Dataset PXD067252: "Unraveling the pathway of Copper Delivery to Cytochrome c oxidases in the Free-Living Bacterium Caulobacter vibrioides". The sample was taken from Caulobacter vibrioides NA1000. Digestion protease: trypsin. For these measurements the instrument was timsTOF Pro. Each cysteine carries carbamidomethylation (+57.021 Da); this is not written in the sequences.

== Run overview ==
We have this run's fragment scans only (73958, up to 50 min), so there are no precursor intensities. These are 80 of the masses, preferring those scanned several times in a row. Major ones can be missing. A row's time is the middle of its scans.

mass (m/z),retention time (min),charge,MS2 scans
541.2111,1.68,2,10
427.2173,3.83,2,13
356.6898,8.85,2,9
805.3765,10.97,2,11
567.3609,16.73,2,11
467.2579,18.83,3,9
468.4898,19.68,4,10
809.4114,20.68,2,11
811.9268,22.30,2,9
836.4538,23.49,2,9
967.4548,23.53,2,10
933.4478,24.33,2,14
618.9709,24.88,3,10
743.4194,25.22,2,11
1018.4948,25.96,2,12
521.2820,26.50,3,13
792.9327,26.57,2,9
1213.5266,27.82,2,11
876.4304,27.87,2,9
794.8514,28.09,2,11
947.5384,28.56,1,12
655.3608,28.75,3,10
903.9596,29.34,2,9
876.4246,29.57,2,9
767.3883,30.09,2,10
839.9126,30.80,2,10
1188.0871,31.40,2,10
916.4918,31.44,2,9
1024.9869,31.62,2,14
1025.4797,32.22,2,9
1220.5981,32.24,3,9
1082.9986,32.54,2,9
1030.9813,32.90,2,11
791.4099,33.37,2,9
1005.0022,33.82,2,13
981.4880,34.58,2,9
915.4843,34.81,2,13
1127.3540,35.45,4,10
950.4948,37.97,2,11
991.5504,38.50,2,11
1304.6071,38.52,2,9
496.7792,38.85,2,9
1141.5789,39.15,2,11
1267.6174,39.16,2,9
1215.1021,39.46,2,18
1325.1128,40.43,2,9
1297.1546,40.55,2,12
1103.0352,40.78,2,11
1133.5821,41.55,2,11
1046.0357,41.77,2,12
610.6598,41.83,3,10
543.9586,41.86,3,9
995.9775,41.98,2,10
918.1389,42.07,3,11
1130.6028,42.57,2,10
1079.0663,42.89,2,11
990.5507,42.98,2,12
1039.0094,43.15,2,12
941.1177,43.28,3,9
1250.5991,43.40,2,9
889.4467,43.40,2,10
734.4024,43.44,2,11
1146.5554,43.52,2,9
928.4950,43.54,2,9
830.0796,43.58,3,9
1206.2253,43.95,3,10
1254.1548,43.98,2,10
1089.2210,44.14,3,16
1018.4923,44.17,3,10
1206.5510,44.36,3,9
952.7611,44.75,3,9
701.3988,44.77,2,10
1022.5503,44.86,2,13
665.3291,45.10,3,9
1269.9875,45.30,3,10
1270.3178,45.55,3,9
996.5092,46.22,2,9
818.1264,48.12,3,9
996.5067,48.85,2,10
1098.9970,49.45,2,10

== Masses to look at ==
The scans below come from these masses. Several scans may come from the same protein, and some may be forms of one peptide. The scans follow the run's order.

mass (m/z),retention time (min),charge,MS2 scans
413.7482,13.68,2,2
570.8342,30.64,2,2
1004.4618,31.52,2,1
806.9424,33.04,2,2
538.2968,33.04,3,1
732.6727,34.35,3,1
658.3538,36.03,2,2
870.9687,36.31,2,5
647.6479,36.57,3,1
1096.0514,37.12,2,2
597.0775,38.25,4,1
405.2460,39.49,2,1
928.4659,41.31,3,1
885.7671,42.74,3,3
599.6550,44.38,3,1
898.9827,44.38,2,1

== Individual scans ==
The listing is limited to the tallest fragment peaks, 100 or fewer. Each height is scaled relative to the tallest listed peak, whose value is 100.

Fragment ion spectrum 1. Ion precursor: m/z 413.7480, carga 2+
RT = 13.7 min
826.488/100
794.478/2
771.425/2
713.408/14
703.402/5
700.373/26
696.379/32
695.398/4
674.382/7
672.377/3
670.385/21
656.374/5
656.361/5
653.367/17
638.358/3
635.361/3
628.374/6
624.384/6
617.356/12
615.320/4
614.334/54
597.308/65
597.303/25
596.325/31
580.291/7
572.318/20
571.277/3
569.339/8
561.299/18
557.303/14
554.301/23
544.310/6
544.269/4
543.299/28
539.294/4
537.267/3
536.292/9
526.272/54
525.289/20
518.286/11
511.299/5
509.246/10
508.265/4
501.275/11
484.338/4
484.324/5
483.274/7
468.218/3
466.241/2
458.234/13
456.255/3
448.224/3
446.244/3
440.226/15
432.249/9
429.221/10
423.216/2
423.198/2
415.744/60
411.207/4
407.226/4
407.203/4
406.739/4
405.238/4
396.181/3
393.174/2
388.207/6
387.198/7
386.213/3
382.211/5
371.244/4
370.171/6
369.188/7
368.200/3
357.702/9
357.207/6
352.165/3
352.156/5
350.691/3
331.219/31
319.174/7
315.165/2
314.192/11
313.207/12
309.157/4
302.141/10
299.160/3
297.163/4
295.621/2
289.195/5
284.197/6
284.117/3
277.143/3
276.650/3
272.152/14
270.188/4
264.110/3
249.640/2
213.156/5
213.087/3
First choice: LVAPDRR, probability 98%
Ion assignments:
- 331.219: y2
- 446.244: y3
- 543.299: y4
- 272.152: y4++
- 614.334: y5
- 713.408: y6
- 357.207: y6++
- 213.156: b2
- 284.197: b3
- 313.207: y2-H2O
- 314.192: y2-NH3
- 429.221: y3-NH3
- 525.289: y4-H2O
- 526.272: y4-NH3
- 596.325: y5-H2O
- 597.308: y5-NH3
- 299.160: y5-NH3++
- 695.398: y6-H2O
- 696.379: y6-NH3
- 405.238: prec-NH3++
- 826.488: prec
- 369.188: int(PDR)
- 440.226: int(APDR)

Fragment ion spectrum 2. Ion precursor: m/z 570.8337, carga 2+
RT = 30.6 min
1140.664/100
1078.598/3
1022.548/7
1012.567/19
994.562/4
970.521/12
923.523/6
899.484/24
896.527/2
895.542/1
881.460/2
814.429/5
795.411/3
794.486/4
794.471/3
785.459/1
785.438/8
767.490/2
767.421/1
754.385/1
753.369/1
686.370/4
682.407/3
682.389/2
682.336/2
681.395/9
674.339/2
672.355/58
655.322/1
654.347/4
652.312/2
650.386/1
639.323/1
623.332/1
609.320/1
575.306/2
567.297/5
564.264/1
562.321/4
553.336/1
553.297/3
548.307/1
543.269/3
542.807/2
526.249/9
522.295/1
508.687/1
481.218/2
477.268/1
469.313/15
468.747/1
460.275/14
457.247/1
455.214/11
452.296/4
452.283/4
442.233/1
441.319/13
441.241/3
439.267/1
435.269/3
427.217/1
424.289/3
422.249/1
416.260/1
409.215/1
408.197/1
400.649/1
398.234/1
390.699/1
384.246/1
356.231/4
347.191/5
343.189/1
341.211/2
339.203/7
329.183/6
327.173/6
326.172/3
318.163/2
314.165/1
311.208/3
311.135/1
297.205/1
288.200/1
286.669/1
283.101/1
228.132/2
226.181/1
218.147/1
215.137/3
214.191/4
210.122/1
First choice: KINIPDIEAK, probability 99%
Ion assignments:
- 218.147: y2
- 347.191: y3
- 460.275: y4
- 575.306: y5
- 672.355: y6
- 785.438: y7
- 899.484: y8
- 1012.567: y9
- 356.231: b3
- 469.313: b4
- 681.395: b6
- 794.471: b7
- 923.523: b8
- 994.562: b9
- 329.183: y3-H2O
- 654.347: y6-H2O
- 655.322: y6-NH3
- 767.421: y7-H2O
- 881.460: y8-H2O
- 441.241: y8-H2O++
- 339.203: b3-NH3
- 452.283: b4-NH3
- 214.191: a2
- 441.319: a4
- 562.321: prec-NH3++
- 1140.664: prec
- 228.132: int(IN)
- 326.172: int(IPD)
- 455.214: int(PDIE)
- 526.249: int(PDIEA)

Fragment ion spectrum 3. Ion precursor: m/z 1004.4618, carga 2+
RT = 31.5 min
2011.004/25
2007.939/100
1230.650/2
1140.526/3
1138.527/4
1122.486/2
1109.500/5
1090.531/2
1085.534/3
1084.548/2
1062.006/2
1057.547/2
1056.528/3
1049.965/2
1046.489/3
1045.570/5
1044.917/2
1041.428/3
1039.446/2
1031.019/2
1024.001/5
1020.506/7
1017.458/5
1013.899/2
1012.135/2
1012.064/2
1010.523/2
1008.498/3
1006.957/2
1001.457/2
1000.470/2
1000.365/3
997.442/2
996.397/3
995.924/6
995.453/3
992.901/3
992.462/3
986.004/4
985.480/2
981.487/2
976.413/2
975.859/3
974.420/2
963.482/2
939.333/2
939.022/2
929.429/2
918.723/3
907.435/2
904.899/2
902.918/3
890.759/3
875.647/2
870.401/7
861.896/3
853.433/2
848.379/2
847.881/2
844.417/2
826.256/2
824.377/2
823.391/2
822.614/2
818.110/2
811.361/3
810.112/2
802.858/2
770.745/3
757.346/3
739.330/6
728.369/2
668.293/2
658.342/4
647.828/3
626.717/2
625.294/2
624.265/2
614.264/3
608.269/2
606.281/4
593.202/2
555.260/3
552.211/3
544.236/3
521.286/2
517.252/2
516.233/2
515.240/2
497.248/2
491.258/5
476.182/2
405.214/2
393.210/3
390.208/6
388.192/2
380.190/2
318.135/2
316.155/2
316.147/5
First choice: TVDAQGANYAFTYDTTNR, probability 90%
Ion assignments:
- 390.208: y3
- 491.258: y4
- 606.281: y5
- 870.401: y7
- 1017.458: y8
- 811.361: y14++
- 316.147: b3
- 515.240: b5
- 757.346: b8
- 1138.527: b11
- 802.858: y14-NH3++
- 625.294: b7-H2O
- 739.330: b8-H2O
- 974.420: b10-NH3
- 995.453: prec-H2O++
- 995.924: prec-NH3++

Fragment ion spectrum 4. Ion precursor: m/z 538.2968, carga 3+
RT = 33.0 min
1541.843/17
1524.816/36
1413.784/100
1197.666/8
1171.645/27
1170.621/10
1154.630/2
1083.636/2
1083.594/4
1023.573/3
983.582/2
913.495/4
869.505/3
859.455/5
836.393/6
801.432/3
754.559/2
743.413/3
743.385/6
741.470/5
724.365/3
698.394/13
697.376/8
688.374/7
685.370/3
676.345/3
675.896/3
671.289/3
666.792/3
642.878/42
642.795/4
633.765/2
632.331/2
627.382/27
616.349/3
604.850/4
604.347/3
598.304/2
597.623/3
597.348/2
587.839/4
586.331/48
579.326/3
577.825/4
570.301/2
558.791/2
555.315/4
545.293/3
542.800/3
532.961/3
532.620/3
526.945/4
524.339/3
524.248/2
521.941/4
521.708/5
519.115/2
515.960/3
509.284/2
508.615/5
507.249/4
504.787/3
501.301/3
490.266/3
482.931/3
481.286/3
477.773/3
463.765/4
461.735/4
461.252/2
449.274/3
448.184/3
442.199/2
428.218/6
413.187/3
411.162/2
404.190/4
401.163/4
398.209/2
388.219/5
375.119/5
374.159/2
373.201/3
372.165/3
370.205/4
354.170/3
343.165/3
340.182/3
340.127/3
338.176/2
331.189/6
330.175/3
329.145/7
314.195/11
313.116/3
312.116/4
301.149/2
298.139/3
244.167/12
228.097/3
First choice: AQELVGRPFNLGSPK, probability 99%
Ion assignments:
- 244.167: y2
- 388.219: y4
- 501.301: y5
- 859.455: y8
- 1171.645: y11
- 586.331: y11++
- 642.878: y12++
- 1413.784: y13
- 1541.843: y14
- 329.145: b3
- 685.370: b13++
- 370.205: y4-H2O
- 373.201: y7-NH3++
- 1154.630: y11-NH3
- 577.825: y11-NH3++
- 698.394: y13-H2O++
- 1524.816: y14-NH3
- 312.116: b3-NH3
- 301.149: a3
- 532.620: prec-NH3+++

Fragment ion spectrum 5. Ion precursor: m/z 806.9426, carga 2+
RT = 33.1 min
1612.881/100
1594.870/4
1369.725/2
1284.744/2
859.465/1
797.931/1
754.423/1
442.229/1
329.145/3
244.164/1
The same neutral mass as scan 4, at another charge and at about the same time. Recurring here: scan 4's b3, y2 and y8.
First choice: AQELVGRPFNLGSPK, probability 90%
Ion assignments:
- 244.164: y2
- 859.465: y8
- 1284.744: y12
- 329.145: b3
- 442.229: b4
- 754.423: b7
- 1369.725: b13
- 797.931: prec-H2O++
- 1612.881: prec

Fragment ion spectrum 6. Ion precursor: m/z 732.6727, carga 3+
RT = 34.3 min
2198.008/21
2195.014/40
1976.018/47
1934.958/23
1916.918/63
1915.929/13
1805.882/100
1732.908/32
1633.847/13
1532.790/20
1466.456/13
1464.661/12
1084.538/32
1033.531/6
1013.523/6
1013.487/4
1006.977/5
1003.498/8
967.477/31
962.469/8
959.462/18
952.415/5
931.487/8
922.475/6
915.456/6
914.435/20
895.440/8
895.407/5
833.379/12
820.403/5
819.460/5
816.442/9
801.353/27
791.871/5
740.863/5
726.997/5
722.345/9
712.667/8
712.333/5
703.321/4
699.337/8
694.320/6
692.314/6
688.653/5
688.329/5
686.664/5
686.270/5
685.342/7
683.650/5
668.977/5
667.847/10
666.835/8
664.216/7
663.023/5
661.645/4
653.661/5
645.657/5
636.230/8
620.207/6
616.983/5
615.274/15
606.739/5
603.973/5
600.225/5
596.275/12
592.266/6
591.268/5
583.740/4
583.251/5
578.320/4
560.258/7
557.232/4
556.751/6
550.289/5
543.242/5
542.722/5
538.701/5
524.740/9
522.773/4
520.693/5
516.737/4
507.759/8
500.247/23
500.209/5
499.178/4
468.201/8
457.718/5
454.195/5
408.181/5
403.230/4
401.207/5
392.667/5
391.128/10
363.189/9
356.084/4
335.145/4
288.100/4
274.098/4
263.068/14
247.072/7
First choice: DM[Oxidation]QGDTPTHLAVIWDHSEK, probability 99%
Ion assignments:
- 363.189: y3
- 500.247: y4
- 615.274: y5
- 801.353: y6
- 914.435: y7
- 457.718: y7++
- 1013.487: y8
- 1084.538: y9
- 667.847: y11++
- 1532.790: y13
- 1633.847: y14
- 1805.882: y16
- 967.477: y17++
- 263.068: b2
- 391.128: b3
- 664.216: b6
- 592.266: b11++
- 392.667: y6-NH3++
- 1915.929: y17-H2O
- 1916.918: y17-NH3
- 499.178: b5-CH4SO
- 600.225: b6-CH4SO
- 583.251: b11-H2O++
- 583.740: b11-NH3++
- 952.415: b17-NH3++
- 636.230: a6
- 726.997: prec-NH3+++

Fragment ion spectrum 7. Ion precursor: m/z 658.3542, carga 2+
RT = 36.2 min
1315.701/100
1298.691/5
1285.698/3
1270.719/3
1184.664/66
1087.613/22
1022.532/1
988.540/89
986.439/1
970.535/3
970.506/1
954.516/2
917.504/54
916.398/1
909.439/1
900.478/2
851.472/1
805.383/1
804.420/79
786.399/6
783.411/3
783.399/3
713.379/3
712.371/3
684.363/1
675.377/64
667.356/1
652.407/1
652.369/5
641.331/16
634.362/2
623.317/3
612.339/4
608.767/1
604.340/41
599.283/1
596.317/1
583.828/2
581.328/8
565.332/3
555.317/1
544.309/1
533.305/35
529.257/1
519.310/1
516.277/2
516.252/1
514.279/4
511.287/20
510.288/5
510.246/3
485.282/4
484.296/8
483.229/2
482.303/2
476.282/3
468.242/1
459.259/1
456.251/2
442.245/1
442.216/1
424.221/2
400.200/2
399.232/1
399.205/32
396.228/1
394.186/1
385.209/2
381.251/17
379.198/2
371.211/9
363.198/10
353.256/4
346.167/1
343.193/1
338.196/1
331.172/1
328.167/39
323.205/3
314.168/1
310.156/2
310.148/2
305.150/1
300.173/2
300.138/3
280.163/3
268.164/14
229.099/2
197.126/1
First choice: MPVALEAAGLSTR, probability 99%
Ion assignments:
- 363.198: y3
- 476.282: y4
- 533.305: y5
- 604.340: y6
- 675.377: y7
- 338.196: y7++
- 804.420: y8
- 917.504: y9
- 459.259: y9++
- 988.540: y10
- 1087.613: y11
- 544.309: y11++
- 1184.664: y12
- 229.099: b2
- 328.167: b3
- 399.205: b4
- 641.331: b6
- 712.371: b7
- 783.411: b8
- 346.167: y3-NH3
- 516.277: y5-NH3
- 786.399: y8-H2O
- 900.478: y9-NH3
- 970.535: y10-H2O
- 583.828: y12-H2O++
- 310.156: b3-H2O
- 623.317: b6-H2O
- 1022.532: b11-H2O
- 300.173: a3
- 371.211: a4
- 1315.701: prec
- 197.126: int(PV)
- 268.164: int(PVA)
- 314.168: int(ALE)
- 381.251: int(PVAL)
- 385.209: int(ALEA)
- 510.288: int(PVALE)
- 581.328: int(PVALEA)

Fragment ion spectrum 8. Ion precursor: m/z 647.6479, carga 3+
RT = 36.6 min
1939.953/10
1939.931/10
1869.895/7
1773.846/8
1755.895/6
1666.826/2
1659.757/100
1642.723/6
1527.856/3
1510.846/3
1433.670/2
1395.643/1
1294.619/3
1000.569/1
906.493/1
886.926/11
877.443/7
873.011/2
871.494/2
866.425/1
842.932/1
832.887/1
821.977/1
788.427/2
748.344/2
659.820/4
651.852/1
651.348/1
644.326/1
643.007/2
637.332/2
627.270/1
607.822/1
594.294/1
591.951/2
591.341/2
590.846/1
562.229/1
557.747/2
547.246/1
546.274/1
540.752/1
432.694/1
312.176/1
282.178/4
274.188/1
First choice: APIPEDERGDLMAAYHR, probability 99%
Ion assignments:
- 312.176: y2
- 546.274: y4
- 748.344: y6
- 659.820: y11++
- 1433.670: y12
- 1659.757: y14
- 886.926: y15++
- 1869.895: y16
- 282.178: b3
- 540.752: b10++
- 1395.643: b13
- 1642.723: y14-NH3
- 627.270: int(PEDER)

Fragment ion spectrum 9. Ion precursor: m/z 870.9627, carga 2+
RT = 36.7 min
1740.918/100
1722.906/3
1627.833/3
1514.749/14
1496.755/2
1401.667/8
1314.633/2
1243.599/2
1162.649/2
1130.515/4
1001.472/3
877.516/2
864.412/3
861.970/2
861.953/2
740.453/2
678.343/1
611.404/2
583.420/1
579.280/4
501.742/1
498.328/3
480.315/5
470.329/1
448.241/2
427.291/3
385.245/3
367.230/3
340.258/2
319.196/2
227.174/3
First choice: IIISAIEHDAVMETAK, probability 99%
Ion assignments:
- 319.196: y3
- 448.241: y4
- 579.280: y5
- 678.343: y6
- 864.412: y8
- 1001.472: y9
- 1130.515: y10
- 1243.599: y11
- 1314.633: y12
- 1401.667: y13
- 1514.749: y14
- 1627.833: y15
- 227.174: b2
- 340.258: b3
- 427.291: b4
- 498.328: b5
- 740.453: b7
- 877.516: b8
- 1162.649: b11
- 480.315: b5-H2O
- 861.953: prec-H2O++
- 1740.918: prec
- 385.245: int(IISA)

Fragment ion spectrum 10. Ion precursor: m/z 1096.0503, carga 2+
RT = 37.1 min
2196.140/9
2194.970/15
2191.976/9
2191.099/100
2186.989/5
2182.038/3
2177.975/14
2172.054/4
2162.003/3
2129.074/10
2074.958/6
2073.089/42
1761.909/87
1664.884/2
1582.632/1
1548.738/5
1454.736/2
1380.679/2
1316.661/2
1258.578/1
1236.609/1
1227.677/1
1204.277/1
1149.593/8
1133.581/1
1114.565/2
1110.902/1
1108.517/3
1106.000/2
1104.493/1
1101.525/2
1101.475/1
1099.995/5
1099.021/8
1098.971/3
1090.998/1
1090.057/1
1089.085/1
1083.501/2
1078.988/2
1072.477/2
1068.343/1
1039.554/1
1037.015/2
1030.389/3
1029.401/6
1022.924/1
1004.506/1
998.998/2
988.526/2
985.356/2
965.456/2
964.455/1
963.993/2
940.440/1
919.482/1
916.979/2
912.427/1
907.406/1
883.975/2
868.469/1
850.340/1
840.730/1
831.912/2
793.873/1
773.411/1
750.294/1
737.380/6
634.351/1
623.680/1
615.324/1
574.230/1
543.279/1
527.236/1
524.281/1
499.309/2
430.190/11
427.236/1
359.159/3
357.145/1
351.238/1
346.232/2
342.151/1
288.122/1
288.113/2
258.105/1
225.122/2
First choice: TDAAAPPLPNASELTQDGPAVR, probability 90%
Ion assignments:
- 499.309: y5
- 1454.736: y14
- 1664.884: y16
- 1761.909: y17
- 916.979: y18++
- 288.122: b3
- 359.159: b4
- 430.190: b5
- 527.236: b6
- 737.380: b8
- 1037.015: y21-NH3++
- 2191.099: prec

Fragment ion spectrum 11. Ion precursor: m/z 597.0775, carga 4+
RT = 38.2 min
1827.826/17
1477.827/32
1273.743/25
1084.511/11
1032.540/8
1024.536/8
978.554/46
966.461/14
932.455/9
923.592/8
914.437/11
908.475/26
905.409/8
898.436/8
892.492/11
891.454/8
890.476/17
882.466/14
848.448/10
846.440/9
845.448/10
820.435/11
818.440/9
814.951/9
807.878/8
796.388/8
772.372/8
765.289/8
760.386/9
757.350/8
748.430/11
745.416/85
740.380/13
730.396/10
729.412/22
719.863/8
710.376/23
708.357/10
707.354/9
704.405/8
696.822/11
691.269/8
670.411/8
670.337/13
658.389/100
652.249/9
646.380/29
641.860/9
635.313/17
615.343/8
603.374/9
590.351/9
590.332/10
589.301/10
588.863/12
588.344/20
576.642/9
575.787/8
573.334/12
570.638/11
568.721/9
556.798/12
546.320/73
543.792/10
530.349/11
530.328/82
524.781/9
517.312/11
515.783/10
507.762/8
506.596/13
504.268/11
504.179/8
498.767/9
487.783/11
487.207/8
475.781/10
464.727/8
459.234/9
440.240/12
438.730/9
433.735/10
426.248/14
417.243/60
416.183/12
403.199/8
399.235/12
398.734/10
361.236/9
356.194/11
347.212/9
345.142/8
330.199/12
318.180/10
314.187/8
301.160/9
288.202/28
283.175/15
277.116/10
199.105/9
First choice: KAFVAAPGHVLISADYSQIELR, probability 99%
Ion assignments:
- 288.202: y2
- 417.243: y3
- 530.328: y4
- 658.389: y5
- 745.416: y6
- 908.475: y7
- 347.212: b3
- 517.312: b5
- 588.344: b6
- 440.240: b9++
- 978.554: b10
- 546.320: b11++
- 646.380: b13++
- 1477.827: b15
- 576.642: b17+++
- 399.235: y3-H2O
- 890.476: y7-H2O
- 891.454: y7-NH3
- 1273.743: b13-H2O
- 730.396: b15-H2O++
- 318.180: int(AFV)

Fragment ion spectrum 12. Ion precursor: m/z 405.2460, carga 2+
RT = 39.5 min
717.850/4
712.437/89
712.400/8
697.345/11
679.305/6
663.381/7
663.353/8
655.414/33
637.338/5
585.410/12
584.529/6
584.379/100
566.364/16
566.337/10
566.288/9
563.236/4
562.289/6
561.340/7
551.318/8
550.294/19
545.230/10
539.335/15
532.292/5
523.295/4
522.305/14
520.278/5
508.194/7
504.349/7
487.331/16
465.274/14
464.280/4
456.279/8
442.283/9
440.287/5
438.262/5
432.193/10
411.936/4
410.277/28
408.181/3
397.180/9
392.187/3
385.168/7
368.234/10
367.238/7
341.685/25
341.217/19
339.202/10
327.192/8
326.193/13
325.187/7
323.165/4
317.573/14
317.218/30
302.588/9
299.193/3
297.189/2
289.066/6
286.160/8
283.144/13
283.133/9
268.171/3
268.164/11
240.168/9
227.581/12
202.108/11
First choice: PGAPGIGIK, probability 99%
Ion assignments:
- 317.218: y3
- 487.331: y5
- 584.379: y6
- 655.414: y7
- 712.437: y8
- 323.165: b4
- 550.294: b7
- 663.381: b8
- 532.292: b7-H2O
- 522.305: a7
- 268.164: int(PGI)
- 325.187: int(PGIG)
- 339.202: int(APGI)
- 341.217: int(GIGI)

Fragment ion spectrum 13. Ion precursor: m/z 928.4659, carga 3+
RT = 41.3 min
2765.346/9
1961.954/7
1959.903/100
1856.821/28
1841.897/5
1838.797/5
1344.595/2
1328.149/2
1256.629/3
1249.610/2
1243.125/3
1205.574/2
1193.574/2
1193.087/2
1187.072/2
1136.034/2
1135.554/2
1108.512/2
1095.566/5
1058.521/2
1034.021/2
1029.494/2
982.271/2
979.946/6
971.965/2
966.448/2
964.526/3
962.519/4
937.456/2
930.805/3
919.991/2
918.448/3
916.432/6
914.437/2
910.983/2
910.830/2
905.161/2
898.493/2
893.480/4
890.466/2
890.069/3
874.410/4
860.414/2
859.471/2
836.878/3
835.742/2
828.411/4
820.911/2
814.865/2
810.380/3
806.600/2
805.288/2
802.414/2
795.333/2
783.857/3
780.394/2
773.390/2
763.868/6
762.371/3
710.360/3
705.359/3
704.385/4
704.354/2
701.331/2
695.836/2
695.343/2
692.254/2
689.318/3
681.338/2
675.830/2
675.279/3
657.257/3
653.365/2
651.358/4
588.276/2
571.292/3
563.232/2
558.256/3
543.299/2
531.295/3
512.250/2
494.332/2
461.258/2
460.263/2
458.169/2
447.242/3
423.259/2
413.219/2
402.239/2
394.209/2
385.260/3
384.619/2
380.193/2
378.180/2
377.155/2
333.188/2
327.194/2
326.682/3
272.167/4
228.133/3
First choice: KTATGQWSTDSDVLESLALEHELPR, probability 90%
Ion assignments:
- 272.167: y2
- 385.260: y3
- 651.358: y5
- 780.394: y6
- 893.480: y7
- 447.242: y7++
- 964.526: y8
- 828.411: y22+++
- 1328.149: y24++
- 402.239: b4
- 773.390: b7
- 860.414: b8
- 689.318: b13++
- 810.380: b15++
- 1135.554: b21++
- 1256.629: b23++
- 802.414: y14-NH3++
- 937.456: b18-NH3++
- 1058.521: b20-NH3++

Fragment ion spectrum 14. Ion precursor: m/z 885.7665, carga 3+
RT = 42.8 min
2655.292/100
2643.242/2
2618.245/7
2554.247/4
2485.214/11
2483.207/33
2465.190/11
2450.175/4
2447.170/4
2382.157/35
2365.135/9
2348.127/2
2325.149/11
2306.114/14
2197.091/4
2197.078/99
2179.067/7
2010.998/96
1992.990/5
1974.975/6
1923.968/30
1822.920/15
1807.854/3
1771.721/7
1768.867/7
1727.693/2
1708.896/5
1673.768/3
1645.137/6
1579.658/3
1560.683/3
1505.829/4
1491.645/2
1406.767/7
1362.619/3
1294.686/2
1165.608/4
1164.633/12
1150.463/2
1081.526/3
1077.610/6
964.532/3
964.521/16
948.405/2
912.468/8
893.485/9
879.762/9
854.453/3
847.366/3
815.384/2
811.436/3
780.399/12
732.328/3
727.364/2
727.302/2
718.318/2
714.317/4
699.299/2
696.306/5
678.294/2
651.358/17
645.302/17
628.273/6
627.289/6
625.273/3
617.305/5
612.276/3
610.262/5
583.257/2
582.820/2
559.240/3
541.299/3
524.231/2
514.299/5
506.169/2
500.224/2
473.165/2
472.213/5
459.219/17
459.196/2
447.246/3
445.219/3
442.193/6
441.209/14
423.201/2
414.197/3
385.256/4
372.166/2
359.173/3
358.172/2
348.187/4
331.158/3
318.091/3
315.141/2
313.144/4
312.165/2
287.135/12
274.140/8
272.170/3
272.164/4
Compared with scan 13, the neutral mass is about 128.10 Da lighter. Recurring here: scan 13's y2, y3, y5, y6, y7, y7++ and y8. Shifted by that mass: scan 13's b4 to 274.140 (b3 here), b7 to 645.302 (b6 here), b8 to 732.328 (b7 here).
First choice: TATGQWSTDSDVLESLALEHELPR, probability 99%
Ion assignments:
- 272.170: y2
- 385.256: y3
- 514.299: y4
- 651.358: y5
- 780.399: y6
- 893.485: y7
- 447.246: y7++
- 964.521: y8
- 1077.610: y9
- 1164.633: y10
- 582.820: y10++
- 1406.767: y12
- 1505.829: y13
- 854.453: y15++
- 1822.920: y16
- 1923.968: y17
- 2010.998: y18
- 2197.078: y19
- 2325.149: y20
- 2382.157: y21
- 2483.207: y22
- 2554.247: y23
- 274.140: b3
- 331.158: b4
- 459.219: b5
- 645.302: b6
- 732.328: b7
- 948.405: b9
- 1150.463: b11
- 1362.619: b13
- 1992.990: y18-H2O
- 2179.067: y19-H2O
- 2365.135: y21-NH3
- 2465.190: y22-H2O
- 441.209: b5-H2O
- 442.193: b5-NH3
- 627.289: b6-H2O
- 628.273: b6-NH3
- 714.317: b7-H2O
- 1560.683: b15-H2O
- 1673.768: b16-H2O
- 617.305: a6
- 879.762: prec-H2O+++
- 2655.292: prec
- 287.135: int(TGQ)
- 318.091: int(DSD)
- 358.172: int(ATGQ)
- 372.166: int(GQW)
- 459.196: int(GQWS)

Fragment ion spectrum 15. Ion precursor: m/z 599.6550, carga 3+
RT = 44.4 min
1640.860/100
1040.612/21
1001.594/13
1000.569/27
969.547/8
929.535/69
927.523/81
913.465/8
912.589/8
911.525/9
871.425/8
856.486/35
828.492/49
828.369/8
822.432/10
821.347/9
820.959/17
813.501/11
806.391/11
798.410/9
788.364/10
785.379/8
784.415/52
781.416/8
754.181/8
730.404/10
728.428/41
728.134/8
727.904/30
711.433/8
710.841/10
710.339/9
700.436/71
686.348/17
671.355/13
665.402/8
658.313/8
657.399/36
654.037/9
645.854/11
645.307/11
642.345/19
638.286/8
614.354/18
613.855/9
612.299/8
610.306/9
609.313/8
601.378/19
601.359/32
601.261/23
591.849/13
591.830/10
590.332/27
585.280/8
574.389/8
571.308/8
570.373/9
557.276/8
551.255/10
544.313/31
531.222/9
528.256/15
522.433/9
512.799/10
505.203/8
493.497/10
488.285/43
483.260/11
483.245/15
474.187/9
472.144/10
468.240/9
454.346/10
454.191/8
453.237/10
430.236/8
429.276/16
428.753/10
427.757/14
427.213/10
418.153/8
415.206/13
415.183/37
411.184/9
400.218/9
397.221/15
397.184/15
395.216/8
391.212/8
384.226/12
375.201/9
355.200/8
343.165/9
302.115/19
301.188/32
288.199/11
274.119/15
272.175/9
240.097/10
First choice: GVADLDWLAQALDKPGK, probability 99%
Ion assignments:
- 301.188: y3
- 429.276: y4
- 544.313: y5
- 657.399: y6
- 728.428: y7
- 856.486: y8
- 428.753: y8++
- 927.523: y9
- 1040.612: y10
- 613.855: y11++
- 671.355: y12++
- 727.904: y13++
- 1640.860: y15
- 343.165: b4
- 384.226: int(LAQA)
- 415.183: int(ADLD)

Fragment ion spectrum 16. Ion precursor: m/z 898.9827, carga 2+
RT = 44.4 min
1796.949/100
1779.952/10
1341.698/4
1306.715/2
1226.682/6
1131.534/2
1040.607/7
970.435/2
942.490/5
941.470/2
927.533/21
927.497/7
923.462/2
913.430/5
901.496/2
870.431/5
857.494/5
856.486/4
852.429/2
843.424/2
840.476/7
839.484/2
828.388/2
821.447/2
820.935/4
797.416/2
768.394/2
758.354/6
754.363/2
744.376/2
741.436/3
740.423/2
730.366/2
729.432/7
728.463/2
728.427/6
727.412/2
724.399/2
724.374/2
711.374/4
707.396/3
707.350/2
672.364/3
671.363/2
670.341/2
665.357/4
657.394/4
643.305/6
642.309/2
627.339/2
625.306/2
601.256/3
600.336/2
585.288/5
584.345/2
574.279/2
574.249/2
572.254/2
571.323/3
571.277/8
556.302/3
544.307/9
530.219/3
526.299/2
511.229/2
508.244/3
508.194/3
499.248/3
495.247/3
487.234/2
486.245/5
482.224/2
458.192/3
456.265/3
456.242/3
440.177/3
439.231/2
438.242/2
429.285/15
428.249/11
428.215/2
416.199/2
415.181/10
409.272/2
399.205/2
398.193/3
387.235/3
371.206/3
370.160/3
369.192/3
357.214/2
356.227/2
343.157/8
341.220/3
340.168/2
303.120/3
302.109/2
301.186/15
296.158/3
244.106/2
The same neutral mass as scan 15, at another charge and at about the same time. Recurring here: that scan's y4, y5, y6, y7, y8, y9, y10 and y12++.
First choice: GVADLDWLAQALDKPGK, probability 99%
Ion assignments:
- 301.186: y3
- 429.285: y4
- 544.307: y5
- 657.394: y6
- 728.427: y7
- 856.486: y8
- 927.533: y9
- 1040.607: y10
- 1226.682: y11
- 1341.698: y12
- 671.363: y12++
- 820.935: y15++
- 343.157: b4
- 456.242: b5
- 571.277: b6
- 870.431: b8
- 941.470: b9
- 797.416: b15++
- 526.299: y5-H2O
- 852.429: b8-H2O
- 923.462: b9-H2O
- 428.249: a5
- 1796.949: prec
- 357.214: int(LDK)
- 371.206: int(WLA)
- 415.181: int(ADLD)
- 428.215: int(QALD)

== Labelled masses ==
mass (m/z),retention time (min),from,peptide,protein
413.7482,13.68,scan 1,LVAPDRR,Proline iminopeptidase (A0A0H3C7R9)
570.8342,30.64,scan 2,KINIPDIEAK,polA
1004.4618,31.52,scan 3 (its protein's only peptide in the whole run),TVDAQGANYAFTYDTTNR,TonB-dependent receptor (A0A0H3C7G8) (rests on one peptide)
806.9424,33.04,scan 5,AQELVGRPFNLGSPK,polA
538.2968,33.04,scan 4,AQELVGRPFNLGSPK,polA
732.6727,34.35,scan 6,DM[Oxidation]QGDTPTHLAVIWDHSEK,polA
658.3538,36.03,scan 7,MPVALEAAGLSTR,polA
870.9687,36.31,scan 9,IIISAIEHDAVMETAK,Cysteine desulfurase (A0A0H3CAQ6)
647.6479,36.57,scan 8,APIPEDERGDLMAAYHR,Proline iminopeptidase (A0A0H3C7R9)
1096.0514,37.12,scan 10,TDAAAPPLPNASELTQDGPAVR,polA
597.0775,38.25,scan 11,KAFVAAPGHVLISADYSQIELR,polA
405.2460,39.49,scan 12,PGAPGIGIK,polA
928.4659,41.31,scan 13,KTATGQWSTDSDVLESLALEHELPR,polA
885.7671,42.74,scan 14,TATGQWSTDSDVLESLALEHELPR,polA
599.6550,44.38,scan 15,GVADLDWLAQALDKPGK,Cysteine desulfurase (A0A0H3CAQ6)
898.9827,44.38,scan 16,GVADLDWLAQALDKPGK,Cysteine desulfurase (A0A0H3CAQ6)

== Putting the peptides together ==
- Scans 1 and 8: 2 peptides of Proline iminopeptidase (CCNA_01285, A0A0H3C7R9). These scans cover residues 178-194 and 196-202 of its 329 residues.
- Scans 2, 4, 5, 6, 7, 10, 11, 12, 13 and 14: 9 peptides of DNA polymerase I (polA, A0A0H3CCK5). These scans cover residues 2-23, 68-86, 210-218, 601-615, 632-656, 722-743, 853-862 and 894-906 of its 963 residues.
- Scans 9, 15 and 16: 2 peptides of Cysteine desulfurase (CCNA_01941, A0A0H3CAQ6). These scans cover residues 93-108 and 123-139 of its 379 residues.